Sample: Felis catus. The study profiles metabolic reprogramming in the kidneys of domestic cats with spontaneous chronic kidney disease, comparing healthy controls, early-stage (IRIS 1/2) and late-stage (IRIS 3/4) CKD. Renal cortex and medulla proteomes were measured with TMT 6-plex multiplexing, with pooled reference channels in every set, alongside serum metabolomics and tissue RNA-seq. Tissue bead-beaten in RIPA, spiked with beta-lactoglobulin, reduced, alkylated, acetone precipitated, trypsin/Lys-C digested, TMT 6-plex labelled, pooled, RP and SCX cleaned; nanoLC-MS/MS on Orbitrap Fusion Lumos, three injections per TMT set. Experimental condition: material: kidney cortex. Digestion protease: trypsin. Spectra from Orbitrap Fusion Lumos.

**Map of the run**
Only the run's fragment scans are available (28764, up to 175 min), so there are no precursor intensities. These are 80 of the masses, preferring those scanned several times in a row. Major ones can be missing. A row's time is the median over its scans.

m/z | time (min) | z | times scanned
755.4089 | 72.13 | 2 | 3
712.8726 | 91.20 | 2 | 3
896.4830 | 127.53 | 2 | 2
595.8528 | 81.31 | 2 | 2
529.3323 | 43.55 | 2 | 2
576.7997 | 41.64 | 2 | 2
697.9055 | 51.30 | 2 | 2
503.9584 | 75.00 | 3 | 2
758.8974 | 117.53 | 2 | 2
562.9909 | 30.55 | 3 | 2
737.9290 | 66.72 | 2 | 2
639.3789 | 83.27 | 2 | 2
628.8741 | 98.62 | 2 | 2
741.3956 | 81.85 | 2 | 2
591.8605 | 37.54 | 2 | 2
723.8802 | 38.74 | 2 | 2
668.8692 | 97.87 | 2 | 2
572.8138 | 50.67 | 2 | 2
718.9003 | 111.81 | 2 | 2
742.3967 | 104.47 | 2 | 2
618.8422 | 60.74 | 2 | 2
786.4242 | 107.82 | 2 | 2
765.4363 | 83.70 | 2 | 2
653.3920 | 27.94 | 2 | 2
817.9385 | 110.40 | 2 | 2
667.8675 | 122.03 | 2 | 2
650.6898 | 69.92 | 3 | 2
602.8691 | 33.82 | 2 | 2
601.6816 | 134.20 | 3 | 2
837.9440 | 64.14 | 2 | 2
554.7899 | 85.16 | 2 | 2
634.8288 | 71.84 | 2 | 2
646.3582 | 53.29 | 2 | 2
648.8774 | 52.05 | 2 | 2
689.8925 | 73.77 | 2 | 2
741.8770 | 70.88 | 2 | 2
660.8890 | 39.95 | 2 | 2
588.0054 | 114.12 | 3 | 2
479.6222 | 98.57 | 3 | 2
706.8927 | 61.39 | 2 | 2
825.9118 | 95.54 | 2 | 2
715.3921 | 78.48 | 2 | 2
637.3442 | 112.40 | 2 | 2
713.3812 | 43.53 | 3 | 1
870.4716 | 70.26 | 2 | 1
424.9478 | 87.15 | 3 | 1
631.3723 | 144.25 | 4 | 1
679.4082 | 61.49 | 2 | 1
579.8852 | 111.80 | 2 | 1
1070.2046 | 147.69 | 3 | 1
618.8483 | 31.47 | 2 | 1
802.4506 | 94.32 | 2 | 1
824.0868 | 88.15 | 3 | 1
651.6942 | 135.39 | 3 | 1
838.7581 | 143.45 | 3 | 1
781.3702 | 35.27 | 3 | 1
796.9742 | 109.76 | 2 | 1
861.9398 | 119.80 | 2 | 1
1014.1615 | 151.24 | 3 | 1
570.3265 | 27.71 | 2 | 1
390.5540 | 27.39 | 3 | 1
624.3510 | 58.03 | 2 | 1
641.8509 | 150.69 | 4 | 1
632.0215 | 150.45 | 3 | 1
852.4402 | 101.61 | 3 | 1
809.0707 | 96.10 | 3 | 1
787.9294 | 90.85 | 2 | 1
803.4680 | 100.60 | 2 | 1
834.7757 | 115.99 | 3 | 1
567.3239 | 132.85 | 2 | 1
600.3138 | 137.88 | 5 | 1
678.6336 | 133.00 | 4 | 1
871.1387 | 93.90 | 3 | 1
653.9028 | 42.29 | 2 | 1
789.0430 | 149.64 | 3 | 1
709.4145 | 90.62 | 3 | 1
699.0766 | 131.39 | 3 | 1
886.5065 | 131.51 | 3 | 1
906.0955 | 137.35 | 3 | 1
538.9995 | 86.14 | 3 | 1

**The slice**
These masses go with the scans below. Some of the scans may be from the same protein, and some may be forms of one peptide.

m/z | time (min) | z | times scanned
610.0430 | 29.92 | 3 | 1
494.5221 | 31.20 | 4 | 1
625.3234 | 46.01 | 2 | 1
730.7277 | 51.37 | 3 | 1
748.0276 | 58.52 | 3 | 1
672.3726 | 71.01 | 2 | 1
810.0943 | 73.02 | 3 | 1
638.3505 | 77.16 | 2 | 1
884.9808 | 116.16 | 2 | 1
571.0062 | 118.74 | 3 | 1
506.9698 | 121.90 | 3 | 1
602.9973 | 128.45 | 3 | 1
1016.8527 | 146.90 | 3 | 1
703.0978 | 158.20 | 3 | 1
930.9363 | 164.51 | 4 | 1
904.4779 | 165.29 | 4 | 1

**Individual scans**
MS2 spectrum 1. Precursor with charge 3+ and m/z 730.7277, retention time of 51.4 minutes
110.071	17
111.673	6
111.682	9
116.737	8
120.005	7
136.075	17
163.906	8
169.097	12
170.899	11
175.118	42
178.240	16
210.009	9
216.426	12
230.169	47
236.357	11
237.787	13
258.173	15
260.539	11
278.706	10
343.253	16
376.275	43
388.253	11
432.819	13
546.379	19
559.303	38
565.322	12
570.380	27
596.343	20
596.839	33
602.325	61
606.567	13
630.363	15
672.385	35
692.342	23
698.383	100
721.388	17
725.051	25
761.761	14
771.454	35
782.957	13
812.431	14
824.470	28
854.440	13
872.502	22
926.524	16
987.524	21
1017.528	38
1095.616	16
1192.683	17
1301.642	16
Labelled peaks: {"y1": 175.118, "cleaved tag": 230.169, "y4²⁺": 258.173, "b3": 559.303, "y11²⁺": 602.325, "b4": 672.385, "precursor-NH3³⁺": 725.051, "b5": 771.454, "y7-NH3": 812.431, "b6": 872.502, "b7": 987.524, "y12-NH3": 1301.642}
Top hit: (+229.16)-SQNIVTDSSSLNAEAIRR
Confidence: 0.90

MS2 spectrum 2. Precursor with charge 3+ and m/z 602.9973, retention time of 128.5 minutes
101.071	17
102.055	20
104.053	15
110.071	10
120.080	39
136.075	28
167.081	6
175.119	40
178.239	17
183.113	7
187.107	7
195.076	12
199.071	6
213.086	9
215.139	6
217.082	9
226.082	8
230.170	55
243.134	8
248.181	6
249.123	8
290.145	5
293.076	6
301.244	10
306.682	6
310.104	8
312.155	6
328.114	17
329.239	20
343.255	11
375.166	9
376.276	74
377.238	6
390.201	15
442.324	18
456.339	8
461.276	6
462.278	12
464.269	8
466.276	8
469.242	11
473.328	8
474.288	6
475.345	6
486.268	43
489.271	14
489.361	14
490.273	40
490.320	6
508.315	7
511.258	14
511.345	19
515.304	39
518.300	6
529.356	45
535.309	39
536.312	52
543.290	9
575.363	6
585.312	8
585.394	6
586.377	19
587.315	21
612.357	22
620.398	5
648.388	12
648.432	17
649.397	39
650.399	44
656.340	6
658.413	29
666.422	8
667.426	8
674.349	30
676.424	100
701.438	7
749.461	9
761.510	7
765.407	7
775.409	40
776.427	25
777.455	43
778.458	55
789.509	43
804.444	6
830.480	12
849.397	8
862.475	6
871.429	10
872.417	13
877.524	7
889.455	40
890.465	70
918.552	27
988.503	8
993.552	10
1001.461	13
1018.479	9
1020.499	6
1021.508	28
Labelled peaks: {"E immonium": 102.055, "F immonium": 120.080, "y1": 175.119, "cleaved tag": 230.170, "y2": 290.145, "a1": 301.244, "int. PVD": 312.155, "b1": 329.239, "int. FIE": 390.201, "b2": 442.324, "int. ISFI": 461.276, "y4-NH3": 469.242, "y4": 486.268, "b3-H2O": 511.345, "b3": 529.356, "y5": 587.315, "a4": 648.432, "y6-H2O": 656.340, "b4-H2O": 658.413, "y6": 674.349, "b4": 676.424, "a5": 761.510, "b5": 789.509, "y8-H2O": 871.429, "y8-NH3": 872.417, "b6": 918.552, "y9-NH3": 1001.461, "y9": 1018.479}
Top hit: (+229.16)-VISFIENTSTPVDR
Confidence: 0.99

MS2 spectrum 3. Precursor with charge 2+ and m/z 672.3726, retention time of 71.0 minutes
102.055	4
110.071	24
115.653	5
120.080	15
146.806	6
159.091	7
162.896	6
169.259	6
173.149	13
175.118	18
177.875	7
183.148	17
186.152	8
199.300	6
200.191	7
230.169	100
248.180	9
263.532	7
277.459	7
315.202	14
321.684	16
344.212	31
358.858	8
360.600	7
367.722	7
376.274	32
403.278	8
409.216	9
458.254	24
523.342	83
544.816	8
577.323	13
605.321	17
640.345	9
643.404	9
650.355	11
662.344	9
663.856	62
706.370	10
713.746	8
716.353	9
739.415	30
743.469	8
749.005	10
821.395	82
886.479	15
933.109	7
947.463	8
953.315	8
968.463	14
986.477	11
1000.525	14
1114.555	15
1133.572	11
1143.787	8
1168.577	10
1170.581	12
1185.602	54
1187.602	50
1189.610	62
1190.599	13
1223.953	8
Labelled peaks: none
Top hit: unassigned

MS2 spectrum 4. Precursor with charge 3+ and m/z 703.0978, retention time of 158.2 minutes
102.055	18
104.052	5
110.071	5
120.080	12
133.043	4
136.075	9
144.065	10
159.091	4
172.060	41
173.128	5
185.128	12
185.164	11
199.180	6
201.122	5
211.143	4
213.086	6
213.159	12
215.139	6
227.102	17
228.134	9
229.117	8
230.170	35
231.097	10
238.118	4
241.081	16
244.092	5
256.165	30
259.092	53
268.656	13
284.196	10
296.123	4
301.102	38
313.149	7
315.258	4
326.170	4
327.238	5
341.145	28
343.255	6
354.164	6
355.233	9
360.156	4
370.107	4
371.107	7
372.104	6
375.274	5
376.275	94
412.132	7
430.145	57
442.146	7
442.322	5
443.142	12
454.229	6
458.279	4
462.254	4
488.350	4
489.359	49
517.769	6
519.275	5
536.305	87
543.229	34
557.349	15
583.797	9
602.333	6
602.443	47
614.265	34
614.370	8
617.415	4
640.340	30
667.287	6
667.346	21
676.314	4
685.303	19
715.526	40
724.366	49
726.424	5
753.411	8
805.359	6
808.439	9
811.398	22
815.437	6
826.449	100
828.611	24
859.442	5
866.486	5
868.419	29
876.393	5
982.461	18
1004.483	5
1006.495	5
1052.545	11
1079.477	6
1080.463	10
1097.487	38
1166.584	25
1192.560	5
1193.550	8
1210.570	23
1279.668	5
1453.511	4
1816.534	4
Labelled peaks: {"E immonium": 102.055, "cleaved tag": 230.170, "a1": 315.258, "int. PEN": 341.145, "b1": 343.255, "y1": 376.275, "b2": 442.322, "int. PENI": 454.229, "y2": 489.359, "b3": 557.349, "y3": 602.443, "b4": 614.370, "y4": 715.526, "b6-H2O": 808.439, "b6": 826.449, "y5": 828.611, "b8": 1052.545, "b9": 1166.584, "b10": 1279.668}
Top hit: (+229.16)-IVDGPDPENIILILK(+229.16)
Confidence: 0.99

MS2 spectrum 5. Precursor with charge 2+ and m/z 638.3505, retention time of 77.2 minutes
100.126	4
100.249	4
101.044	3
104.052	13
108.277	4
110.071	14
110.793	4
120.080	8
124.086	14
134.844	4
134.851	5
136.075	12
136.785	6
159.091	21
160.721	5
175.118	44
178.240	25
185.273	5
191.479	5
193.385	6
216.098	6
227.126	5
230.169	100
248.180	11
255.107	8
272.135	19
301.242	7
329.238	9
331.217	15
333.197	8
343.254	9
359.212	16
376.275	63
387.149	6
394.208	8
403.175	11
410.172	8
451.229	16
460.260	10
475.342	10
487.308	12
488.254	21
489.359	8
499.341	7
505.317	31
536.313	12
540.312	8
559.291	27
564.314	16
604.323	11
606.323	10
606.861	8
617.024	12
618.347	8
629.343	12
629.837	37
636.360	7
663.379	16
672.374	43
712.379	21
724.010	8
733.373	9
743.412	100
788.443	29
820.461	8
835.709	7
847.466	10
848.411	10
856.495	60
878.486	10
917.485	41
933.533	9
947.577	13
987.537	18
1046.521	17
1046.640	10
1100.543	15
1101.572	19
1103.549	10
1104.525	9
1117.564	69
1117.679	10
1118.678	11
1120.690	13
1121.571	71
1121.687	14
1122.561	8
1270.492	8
Labelled peaks: {"M immonium": 104.052, "y1": 175.118, "cleaved tag": 230.169, "y2-NH3": 272.135, "a1": 331.217, "b1": 359.212, "y3-NH3": 403.175, "a2": 460.260, "b2": 488.254, "b3": 559.291, "y5": 604.323, "precursor-H2O²⁺": 629.343, "precursor-NH3²⁺": 629.837, "b4": 672.374, "b5": 743.412, "y7": 788.443, "b6": 856.495, "y8": 917.485, "b7": 987.537, "b8": 1101.572}
Top hit: (+229.16)-EEALALMNR
Confidence: 0.99

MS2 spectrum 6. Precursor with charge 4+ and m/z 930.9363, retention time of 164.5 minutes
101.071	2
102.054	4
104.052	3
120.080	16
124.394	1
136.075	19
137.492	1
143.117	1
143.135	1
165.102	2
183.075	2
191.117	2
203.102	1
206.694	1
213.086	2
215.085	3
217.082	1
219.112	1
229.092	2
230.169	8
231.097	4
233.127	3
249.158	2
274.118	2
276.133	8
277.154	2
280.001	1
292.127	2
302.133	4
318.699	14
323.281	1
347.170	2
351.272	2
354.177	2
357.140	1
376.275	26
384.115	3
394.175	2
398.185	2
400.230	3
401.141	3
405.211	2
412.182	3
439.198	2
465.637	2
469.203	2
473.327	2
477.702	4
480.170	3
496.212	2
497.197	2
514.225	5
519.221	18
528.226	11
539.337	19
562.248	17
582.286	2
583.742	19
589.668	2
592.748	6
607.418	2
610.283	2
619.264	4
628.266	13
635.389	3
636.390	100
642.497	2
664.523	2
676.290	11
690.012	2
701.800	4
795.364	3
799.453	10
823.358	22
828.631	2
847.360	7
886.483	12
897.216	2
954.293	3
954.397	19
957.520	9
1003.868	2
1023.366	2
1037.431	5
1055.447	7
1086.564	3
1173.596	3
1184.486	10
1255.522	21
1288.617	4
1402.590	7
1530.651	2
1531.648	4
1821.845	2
Labelled peaks: {"Q immonium": 101.071, "E immonium": 102.054, "M immonium": 104.052, "F immonium": 120.080, "Y immonium": 136.075, "int. AF-CO": 191.117, "int. TE-CO": 203.102, "int. TE-H2O": 213.086, "int. SE": 217.082, "int. AF": 219.112, "int. NN": 229.092, "cleaved tag": 230.169, "int. TE": 231.097, "int. YI-CO": 249.158, "int. FQ": 276.133, "int. YI": 277.154, "int. QY": 292.127, "int. TEA": 302.133, "y3²⁺": 318.699, "int. AFQ": 347.170, "y1": 376.275, "y4²⁺": 400.230, "int. DNNG": 401.141, "int. QYI": 405.211, "int. FQY": 439.198, "y2": 539.337, "b3": 562.248, "b4": 619.264, "y3": 636.390, "b5": 676.290, "a6": 795.364, "y4": 799.453, "b6": 823.358, "y5": 886.483, "b7": 954.397, "y6": 957.520, "b8-H2O": 1037.431, "b8": 1055.447, "y7": 1086.564, "y8": 1173.596, "b9": 1184.486, "b10": 1255.522, "y9": 1288.617, "b11": 1402.590, "b12": 1530.651, "b12 M+1": 1531.648}
Top hit: (+229.16)-GC(+57.02)N(+0.98)GGFMTEAFQYIIDNNGIDSEASYPYK(+229.16)
Confidence: 0.98

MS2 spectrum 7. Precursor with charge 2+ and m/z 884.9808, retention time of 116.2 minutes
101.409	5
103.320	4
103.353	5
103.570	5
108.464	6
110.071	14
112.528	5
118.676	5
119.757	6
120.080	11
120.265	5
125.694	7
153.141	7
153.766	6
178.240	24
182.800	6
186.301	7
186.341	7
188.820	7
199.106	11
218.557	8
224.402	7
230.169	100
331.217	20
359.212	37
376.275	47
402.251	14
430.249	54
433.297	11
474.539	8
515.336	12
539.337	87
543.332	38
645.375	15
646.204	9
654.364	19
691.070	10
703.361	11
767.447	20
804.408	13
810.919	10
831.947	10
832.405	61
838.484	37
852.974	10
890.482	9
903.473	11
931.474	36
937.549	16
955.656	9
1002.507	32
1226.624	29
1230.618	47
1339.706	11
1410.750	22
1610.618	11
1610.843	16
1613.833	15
Labelled peaks: {"cleaved tag": 230.169, "a1": 331.217, "b1": 359.212, "y1": 376.275, "a2": 402.251, "b2": 430.249, "a3": 515.336, "y2": 539.337, "b3": 543.332, "y3": 654.364, "b4": 703.361, "y4": 767.447, "a5": 804.408, "b5": 832.405, "y5": 838.484, "a6": 903.473, "b6": 931.474, "y6": 937.549, "b7": 1002.507, "y8": 1226.624, "b9": 1230.618, "y9": 1339.706, "y10": 1410.750}
Top hit: (+229.16)-EAIC(+57.02)EVALDYK(+229.16)
Confidence: 0.99

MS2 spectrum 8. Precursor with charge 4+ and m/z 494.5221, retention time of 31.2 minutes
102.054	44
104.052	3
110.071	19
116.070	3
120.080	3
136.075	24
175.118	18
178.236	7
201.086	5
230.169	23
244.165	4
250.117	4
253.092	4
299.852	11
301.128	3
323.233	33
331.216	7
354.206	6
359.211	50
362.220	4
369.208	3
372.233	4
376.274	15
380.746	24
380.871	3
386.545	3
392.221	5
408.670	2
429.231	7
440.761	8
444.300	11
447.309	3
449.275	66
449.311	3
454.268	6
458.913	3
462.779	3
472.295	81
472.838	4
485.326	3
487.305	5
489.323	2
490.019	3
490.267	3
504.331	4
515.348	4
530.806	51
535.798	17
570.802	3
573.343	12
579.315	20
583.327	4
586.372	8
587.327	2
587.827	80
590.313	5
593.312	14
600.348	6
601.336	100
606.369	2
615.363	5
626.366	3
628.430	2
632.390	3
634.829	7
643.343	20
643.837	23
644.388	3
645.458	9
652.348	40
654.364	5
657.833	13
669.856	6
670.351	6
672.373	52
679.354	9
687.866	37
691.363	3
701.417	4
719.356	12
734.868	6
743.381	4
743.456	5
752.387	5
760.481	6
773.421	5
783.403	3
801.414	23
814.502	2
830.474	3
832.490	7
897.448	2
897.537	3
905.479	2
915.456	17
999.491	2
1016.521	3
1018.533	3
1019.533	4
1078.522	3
Labelled peaks: {"E immonium": 102.054, "H immonium": 110.071, "Y immonium": 136.075, "y1": 175.118, "int. EA": 201.086, "cleaved tag": 230.169, "int. HD": 253.092, "y5³⁺": 299.852, "int. YH": 301.128, "y3²⁺": 323.233, "a1": 331.216, "y6³⁺": 354.206, "b1": 359.211, "y4-NH3²⁺": 372.233, "y4²⁺": 380.746, "y7³⁺": 392.221, "y5-NH3²⁺": 440.761, "a2": 444.300, "y5²⁺": 449.275, "y9³⁺": 458.913, "b2": 472.295, "precursor-H2O⁴⁺": 490.019, "precursor-NH3⁴⁺": 490.267, "y2-NH3": 515.348, "y6²⁺": 530.806, "a3": 573.343, "y7-NH3²⁺": 579.315, "b3-H2O": 583.327, "int. DIK(+229.16)": 586.372, "y7²⁺": 587.827, "b3": 601.336, "y3-NH3": 628.430, "y8-H2O²⁺": 643.343, "y8-NH3²⁺": 643.837, "y3": 645.458, "y8²⁺": 652.348, "b4-H2O": 654.364, "b4": 672.373, "y9-NH3²⁺": 679.354, "y9²⁺": 687.866, "y10-H2O²⁺": 743.381, "y4-NH3": 743.456, "y10²⁺": 752.387, "y4": 760.481, "a5": 773.421, "b5-H2O": 783.403, "b5": 801.414, "b6-H2O": 897.448, "y5": 897.537, "b6": 915.456, "b7": 1078.522}
Top hit: (+229.16)-ELEAENYHDIK(+229.16)R
Confidence: 0.99

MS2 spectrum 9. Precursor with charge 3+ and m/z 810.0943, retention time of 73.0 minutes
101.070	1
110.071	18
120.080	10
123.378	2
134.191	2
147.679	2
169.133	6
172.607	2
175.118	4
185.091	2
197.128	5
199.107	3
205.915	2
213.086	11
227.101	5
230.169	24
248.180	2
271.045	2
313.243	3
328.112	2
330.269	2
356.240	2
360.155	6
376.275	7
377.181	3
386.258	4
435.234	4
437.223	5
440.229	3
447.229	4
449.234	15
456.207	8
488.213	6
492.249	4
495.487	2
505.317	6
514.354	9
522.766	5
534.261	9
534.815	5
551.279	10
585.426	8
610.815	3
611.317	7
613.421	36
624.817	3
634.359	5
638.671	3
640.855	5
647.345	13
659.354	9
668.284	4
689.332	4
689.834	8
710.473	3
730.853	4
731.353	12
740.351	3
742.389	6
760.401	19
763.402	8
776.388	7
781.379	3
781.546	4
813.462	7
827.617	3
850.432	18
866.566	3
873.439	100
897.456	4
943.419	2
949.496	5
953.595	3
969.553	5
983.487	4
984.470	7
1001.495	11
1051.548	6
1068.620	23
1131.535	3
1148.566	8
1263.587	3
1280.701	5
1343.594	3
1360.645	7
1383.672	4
Labelled peaks: {"Q immonium": 101.070, "F immonium": 120.080, "int. PV-CO": 169.133, "y1": 175.118, "int. DP-CO": 185.091, "int. PV": 197.128, "int. PE-CO": 199.107, "int. DP": 213.086, "int. PE": 227.101, "cleaved tag": 230.169, "int. DPD": 328.112, "int. PDF": 360.155, "y9²⁺": 437.223, "y5": 447.229, "int. PVGSD": 456.207, "int. PDFQ": 488.213, "y10-H2O²⁺": 492.249, "int. GVK(+229.16)": 514.354, "y6": 534.261, "b9²⁺": 534.815, "a4": 585.426, "b4": 613.421, "b11²⁺": 640.855, "y7": 647.345, "b5": 710.473, "y8": 776.388, "b7": 866.566, "y9": 873.439, "b8": 953.595, "y10-H2O": 983.487, "y10-NH3": 984.470, "y10": 1001.495, "b9": 1068.620, "y11-NH3": 1131.535, "y11": 1148.566, "y12": 1263.587, "b11": 1280.701, "y13": 1360.645}
Top hit: VGVK(+229.16)PVGSDPDFQPELSGAGSR
Confidence: 0.98

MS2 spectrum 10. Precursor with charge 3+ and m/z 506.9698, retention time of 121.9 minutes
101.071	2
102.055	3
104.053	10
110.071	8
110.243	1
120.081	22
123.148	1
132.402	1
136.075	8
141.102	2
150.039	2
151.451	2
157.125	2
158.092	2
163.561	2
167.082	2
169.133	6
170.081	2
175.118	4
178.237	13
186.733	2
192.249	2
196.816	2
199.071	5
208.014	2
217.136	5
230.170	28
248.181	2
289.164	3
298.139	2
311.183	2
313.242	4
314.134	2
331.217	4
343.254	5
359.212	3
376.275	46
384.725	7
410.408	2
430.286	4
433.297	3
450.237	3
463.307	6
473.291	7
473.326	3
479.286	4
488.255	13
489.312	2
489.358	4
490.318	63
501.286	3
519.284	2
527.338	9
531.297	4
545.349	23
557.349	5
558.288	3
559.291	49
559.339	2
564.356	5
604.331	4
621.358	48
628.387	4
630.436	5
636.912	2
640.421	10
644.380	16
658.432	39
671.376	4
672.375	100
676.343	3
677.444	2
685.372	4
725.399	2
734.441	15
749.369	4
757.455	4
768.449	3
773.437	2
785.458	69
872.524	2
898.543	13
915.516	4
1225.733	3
Labelled peaks: {"E immonium": 102.055, "M immonium": 104.053, "cleaved tag": 230.170, "y3²⁺": 311.183, "a1": 331.217, "b1": 359.212, "y1": 376.275, "y2-NH3": 473.291, "b2": 488.255, "y2": 490.318, "a3": 531.297, "b3": 559.291, "y3-NH3": 604.331, "y3": 621.358, "a4": 644.380, "b4": 672.375, "y4": 734.441, "b5": 785.458, "b6": 898.543}
Top hit: (+229.16)-EEALLLMNK(+229.16)
Confidence: 0.99

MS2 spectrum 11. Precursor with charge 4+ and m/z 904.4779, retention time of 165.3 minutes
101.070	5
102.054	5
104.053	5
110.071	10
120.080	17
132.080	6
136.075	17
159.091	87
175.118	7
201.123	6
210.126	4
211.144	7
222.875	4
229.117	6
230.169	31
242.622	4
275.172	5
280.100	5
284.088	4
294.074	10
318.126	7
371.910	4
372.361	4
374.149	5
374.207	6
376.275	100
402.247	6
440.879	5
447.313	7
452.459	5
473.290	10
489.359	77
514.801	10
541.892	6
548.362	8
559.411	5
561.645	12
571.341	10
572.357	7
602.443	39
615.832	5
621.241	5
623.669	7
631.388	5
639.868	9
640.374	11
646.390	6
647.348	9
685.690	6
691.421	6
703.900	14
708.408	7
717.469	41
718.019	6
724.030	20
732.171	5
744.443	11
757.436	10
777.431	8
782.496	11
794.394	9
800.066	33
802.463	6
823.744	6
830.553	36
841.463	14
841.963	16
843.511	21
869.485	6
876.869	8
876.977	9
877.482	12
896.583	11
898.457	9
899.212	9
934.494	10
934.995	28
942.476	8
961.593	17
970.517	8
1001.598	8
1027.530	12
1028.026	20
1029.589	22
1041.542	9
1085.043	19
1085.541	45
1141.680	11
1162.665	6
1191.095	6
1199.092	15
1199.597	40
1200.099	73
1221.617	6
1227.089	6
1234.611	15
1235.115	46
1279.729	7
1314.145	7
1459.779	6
Labelled peaks: {"Q immonium": 101.070, "E immonium": 102.054, "M immonium": 104.053, "H immonium": 110.071, "F immonium": 120.080, "W immonium": 159.091, "int. SL": 201.123, "int. DI": 229.117, "cleaved tag": 230.169, "int. WM": 318.126, "y1": 376.275, "y2": 489.359, "b7²⁺": 514.801, "b8²⁺": 571.341, "y3": 602.443, "b9²⁺": 639.868, "b9²⁺ M+1": 640.374, "b10²⁺": 703.900, "y4": 717.469, "b4": 757.436, "b11²⁺": 777.431, "y5": 830.553, "b12²⁺": 841.463, "b12²⁺ M+1": 841.963, "b13²⁺": 876.977, "b13²⁺ M+1": 877.482, "b14²⁺": 934.494, "y6": 961.593, "b16²⁺": 1027.530, "b16²⁺ M+1": 1028.026, "b17²⁺": 1085.043, "b17²⁺ M+1": 1085.541, "b8": 1141.680, "b19²⁺": 1199.092, "b19²⁺ M+1": 1199.597, "b19²⁺ M+2": 1200.099, "b20²⁺": 1234.611}
Top hit: (+229.16)-RLEEASLLHQFQADADDIDAWMLDILK(+229.16)
Confidence: 0.99

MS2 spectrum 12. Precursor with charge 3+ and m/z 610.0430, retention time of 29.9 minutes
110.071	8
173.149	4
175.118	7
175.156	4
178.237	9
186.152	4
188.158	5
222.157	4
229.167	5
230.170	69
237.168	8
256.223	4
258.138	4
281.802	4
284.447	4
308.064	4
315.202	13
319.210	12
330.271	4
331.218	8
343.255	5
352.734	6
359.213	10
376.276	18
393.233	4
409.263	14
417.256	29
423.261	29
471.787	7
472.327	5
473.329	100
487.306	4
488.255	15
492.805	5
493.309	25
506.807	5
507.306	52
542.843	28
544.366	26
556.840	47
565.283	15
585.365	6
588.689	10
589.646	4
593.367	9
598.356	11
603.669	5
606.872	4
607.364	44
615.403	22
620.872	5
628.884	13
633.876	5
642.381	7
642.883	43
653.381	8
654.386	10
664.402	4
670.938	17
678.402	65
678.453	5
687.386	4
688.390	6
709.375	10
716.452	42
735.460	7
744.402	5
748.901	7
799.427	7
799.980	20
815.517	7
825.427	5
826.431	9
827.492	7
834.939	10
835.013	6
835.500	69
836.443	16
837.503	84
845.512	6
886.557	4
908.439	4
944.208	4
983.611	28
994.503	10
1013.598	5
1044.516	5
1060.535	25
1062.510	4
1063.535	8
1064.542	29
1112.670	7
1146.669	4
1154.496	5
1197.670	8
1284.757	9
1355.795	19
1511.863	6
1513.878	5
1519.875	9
Labelled peaks: {"cleaved tag": 230.170, "y2²⁺": 237.168, "a1": 331.218, "b1": 359.213, "y1": 376.276, "b3²⁺": 423.261, "b4²⁺": 471.787, "y2": 473.329, "int. EK(+229.16)": 487.306, "b2": 488.255, "b5²⁺": 507.306, "y3": 544.366, "b6²⁺": 556.840, "b7-H2O²⁺": 598.356, "b7²⁺": 607.364, "y4": 615.403, "b8-H2O²⁺": 633.876, "b8²⁺": 642.883, "y9²⁺": 670.938, "b9²⁺": 678.402, "y5": 716.452, "y10²⁺": 735.460, "y6": 815.517, "b3": 845.512, "y7": 886.557, "y8": 983.611, "b5": 1013.598, "b6": 1112.670, "b8": 1284.757, "b9": 1355.795}
Top hit: (+229.16)-EEK(+229.16)PAVTAAPK(+229.16)
Confidence: 0.99

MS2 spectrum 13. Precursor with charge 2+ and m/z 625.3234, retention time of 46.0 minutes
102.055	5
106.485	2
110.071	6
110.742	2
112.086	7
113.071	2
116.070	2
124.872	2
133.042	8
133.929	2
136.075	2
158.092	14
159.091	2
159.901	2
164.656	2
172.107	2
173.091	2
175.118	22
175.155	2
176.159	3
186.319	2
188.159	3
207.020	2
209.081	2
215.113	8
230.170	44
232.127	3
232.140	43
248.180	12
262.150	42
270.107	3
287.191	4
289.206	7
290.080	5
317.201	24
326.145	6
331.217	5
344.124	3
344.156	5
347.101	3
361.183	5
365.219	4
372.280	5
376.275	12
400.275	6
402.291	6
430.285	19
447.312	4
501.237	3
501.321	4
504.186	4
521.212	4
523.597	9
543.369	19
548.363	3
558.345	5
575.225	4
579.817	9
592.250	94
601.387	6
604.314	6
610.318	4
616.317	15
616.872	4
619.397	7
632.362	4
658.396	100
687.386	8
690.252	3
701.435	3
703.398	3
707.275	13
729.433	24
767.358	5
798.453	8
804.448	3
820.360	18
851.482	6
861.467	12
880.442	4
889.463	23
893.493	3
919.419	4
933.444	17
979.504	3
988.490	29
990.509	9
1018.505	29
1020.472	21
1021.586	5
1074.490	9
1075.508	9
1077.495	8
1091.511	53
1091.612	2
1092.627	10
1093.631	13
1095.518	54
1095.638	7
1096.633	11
Labelled peaks: {"E immonium": 102.055, "R-NH3 immonium": 112.086, "C(cam) immonium": 133.042, "y1-NH3": 158.092, "y1": 175.118, "y2-NH3": 215.113, "cleaved tag": 230.170, "y2": 232.140, "a1": 289.206, "int. C(+57.02)E": 290.080, "b1": 317.201, "y3-NH3": 344.156, "int. DAC(+57.02)": 347.101, "y3": 361.183, "a2": 402.291, "b2": 430.285, "y4-NH3": 504.186, "y4": 521.212, "b3": 543.369, "y5-NH3": 575.225, "y5": 592.250, "precursor-H2O²⁺": 616.317, "b4": 658.396, "y6-NH3": 690.252, "a5": 701.435, "y6": 707.275, "b5": 729.433, "y7": 820.360, "a6": 861.467, "b6": 889.463, "y8": 933.444, "a7": 990.509, "b7": 1018.505}
Top hit: (+229.16)-SLLDAC(+57.02)EGR
Confidence: 0.99
Likely co-fragmented peptide: (+229.16)-GITMATAK(+229.16), charge 2, m/z 625.88; its peaks: y1 376.275, b2 400.275, y2 447.312, b3 501.321, y3 548.363, y4 619.397, b4 632.362, b5 703.398, b6 804.448, y6 851.482

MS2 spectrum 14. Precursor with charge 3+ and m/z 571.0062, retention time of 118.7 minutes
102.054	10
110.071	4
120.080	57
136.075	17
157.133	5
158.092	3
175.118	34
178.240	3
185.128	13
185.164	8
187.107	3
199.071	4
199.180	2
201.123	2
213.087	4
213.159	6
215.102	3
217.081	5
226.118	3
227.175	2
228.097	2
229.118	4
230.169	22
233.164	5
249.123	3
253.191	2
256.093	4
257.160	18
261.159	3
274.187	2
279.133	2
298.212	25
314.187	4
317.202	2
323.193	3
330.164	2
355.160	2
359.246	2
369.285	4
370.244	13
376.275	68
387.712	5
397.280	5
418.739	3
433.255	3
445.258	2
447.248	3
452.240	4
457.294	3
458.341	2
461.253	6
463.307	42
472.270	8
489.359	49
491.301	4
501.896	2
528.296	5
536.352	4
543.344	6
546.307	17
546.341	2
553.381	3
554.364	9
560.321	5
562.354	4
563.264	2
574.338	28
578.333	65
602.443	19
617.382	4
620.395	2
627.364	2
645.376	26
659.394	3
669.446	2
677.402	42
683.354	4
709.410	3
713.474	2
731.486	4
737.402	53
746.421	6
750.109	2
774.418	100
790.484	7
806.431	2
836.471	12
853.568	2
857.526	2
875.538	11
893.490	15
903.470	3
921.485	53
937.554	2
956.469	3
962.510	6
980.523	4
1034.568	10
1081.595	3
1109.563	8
Labelled peaks: {"E immonium": 102.054, "Y immonium": 136.075, "cleaved tag": 230.169, "int. SEL": 330.164, "y1-NH3": 359.246, "y1": 376.275, "a3": 433.255, "b3": 461.253, "y2": 489.359, "a4": 546.341, "b4": 574.338, "y3": 602.443, "a5": 709.410, "y4-H2O": 713.474, "y4": 731.486, "b5": 737.402, "b6": 836.471, "y6-H2O": 857.526, "y6": 875.538, "b7": 893.490, "b8-H2O": 962.510, "b8": 980.523, "b9": 1109.563}
Top hit: (+229.16)-GSSLYVGSELLK(+229.16)
Confidence: 0.98

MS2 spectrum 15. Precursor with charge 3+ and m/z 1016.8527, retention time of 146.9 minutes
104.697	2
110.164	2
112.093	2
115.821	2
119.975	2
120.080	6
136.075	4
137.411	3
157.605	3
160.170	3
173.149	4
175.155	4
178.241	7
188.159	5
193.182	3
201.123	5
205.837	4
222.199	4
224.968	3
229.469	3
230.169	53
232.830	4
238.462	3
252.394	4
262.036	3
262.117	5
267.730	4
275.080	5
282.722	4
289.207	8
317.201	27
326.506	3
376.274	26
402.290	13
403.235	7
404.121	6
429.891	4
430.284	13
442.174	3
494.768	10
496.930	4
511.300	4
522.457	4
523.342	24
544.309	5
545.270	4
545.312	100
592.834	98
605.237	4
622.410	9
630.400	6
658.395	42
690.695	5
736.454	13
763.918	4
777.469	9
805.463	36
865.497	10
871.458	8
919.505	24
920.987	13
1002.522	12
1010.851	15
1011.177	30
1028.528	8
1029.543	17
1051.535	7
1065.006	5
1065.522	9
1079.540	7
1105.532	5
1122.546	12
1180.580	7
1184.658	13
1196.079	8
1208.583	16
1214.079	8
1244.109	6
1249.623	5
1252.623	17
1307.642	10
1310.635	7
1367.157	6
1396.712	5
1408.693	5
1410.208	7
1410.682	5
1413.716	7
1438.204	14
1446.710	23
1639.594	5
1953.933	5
Labelled peaks: {"F immonium": 120.080, "Y immonium": 136.075, "int. VT": 201.123, "cleaved tag": 230.169, "int. FN": 262.117, "int. NC(+57.02)": 275.080, "a1": 289.207, "b1": 317.201, "y1": 376.274, "a2": 402.290, "int. NC(+57.02)E": 404.121, "b2": 430.284, "y6²⁺": 511.300, "y2": 523.342, "b3": 545.312, "y7²⁺": 592.834, "y3": 622.410, "a4": 630.400, "b4": 658.395, "y4": 736.454, "a5": 777.469, "b5": 805.463, "y5": 865.497, "y12²⁺": 871.458, "b6": 919.505, "y13²⁺": 920.987, "precursor-H2O³⁺": 1010.851, "precursor-NH3³⁺": 1011.177, "a7": 1051.535, "y15²⁺": 1065.522, "b7": 1079.540, "y16²⁺": 1122.546, "a8": 1180.580, "y7": 1184.658, "y17²⁺": 1196.079, "b8": 1208.583, "b18²⁺": 1214.079, "y18-NH3²⁺": 1244.109, "y18²⁺": 1252.623, "b9": 1307.642, "y9-NH3": 1396.712, "b10": 1408.693, "y9": 1413.716}
Top hit: (+229.16)-SLDLFNC(+57.02)EVTNLNDYRENVFK(+229.16)
Confidence: 0.99

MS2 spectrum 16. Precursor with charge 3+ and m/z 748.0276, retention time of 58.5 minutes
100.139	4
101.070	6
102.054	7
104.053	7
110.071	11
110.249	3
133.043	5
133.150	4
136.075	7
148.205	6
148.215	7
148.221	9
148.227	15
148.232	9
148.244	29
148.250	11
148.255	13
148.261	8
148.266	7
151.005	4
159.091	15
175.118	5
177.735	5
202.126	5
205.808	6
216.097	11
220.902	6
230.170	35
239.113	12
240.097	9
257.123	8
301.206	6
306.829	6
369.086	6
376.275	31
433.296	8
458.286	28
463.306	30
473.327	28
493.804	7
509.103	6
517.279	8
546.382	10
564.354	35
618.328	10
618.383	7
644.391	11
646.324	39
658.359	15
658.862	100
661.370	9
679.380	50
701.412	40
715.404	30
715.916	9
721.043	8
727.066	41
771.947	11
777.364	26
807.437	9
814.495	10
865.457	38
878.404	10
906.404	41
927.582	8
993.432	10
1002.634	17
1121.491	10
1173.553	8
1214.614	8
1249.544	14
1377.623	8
Labelled peaks: {"Q immonium": 101.070, "E immonium": 102.054, "M immonium": 104.053, "W immonium": 159.091, "cleaved tag": 230.170, "b1": 301.206, "y1": 376.275, "y2": 463.306, "b3": 517.279, "y3": 564.354, "a4": 618.328, "b4": 646.324, "y4-H2O": 661.370, "y4": 679.380, "b5": 777.364, "y5": 865.457, "a6": 878.404, "b6": 906.404, "b7": 993.432, "b8": 1121.491, "b9": 1249.544, "b10": 1377.623}
Top hit: (+229.16)-ASEEMESQQQWDTSK(+229.16)
Confidence: 0.99

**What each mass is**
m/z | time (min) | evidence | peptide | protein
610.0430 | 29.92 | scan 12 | (+229.16)-EEK(+229.16)PAVTAAPK(+229.16) | CRYAB
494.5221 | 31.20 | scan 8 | (+229.16)-ELEAENYHDIK(+229.16)R | SPTBN1
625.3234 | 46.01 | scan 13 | (+229.16)-SLLDAC(+57.02)EGR | SPTBN1
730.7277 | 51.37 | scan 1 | (+229.16)-SQNIVTDSSSLNAEAIRR | SPTBN1
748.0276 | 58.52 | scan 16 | (+229.16)-ASEEMESQQQWDTSK(+229.16) | SPTBN1
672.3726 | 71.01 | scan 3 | unlabelled | -
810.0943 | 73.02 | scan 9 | VGVK(+229.16)PVGSDPDFQPELSGAGSR | TXNL1
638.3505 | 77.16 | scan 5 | (+229.16)-EEALALMNR | VNN1
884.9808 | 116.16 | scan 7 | (+229.16)-EAIC(+57.02)EVALDYK(+229.16) | SPTBN1
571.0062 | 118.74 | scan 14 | (+229.16)-GSSLYVGSELLK(+229.16) | UBA7
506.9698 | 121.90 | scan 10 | (+229.16)-EEALLLMNK(+229.16) | a variant or close relative of VNN1
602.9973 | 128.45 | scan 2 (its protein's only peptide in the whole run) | (+229.16)-VISFIENTSTPVDR | TBC1D23 (rests on one peptide)
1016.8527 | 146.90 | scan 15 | (+229.16)-SLDLFNC(+57.02)EVTNLNDYRENVFK(+229.16) | ANP32A
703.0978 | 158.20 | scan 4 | (+229.16)-IVDGPDPENIILILK(+229.16) | DNAJC13
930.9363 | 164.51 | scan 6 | (+229.16)-GC(+57.02)N(+0.98)GGFMTEAFQYIIDNNGIDSEASYPYK(+229.16) | CTSS
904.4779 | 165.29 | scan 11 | (+229.16)-RLEEASLLHQFQADADDIDAWMLDILK(+229.16) | SPTBN1

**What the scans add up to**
- Scans 1, 7, 8, 11, 13 and 16: 6 peptides of Spectrin beta chain (SPTBN1, A0ABI7VRP5). These scans cover residues 474-485, 726-752, 1535-1552, 1882-1890, 2096-2110 and 2246-2256 of its 2351 residues.
- Scans 5 and 10: 2 peptides of Pantetheinase (VNN1, A0ABI7XA64) or of its close relatives.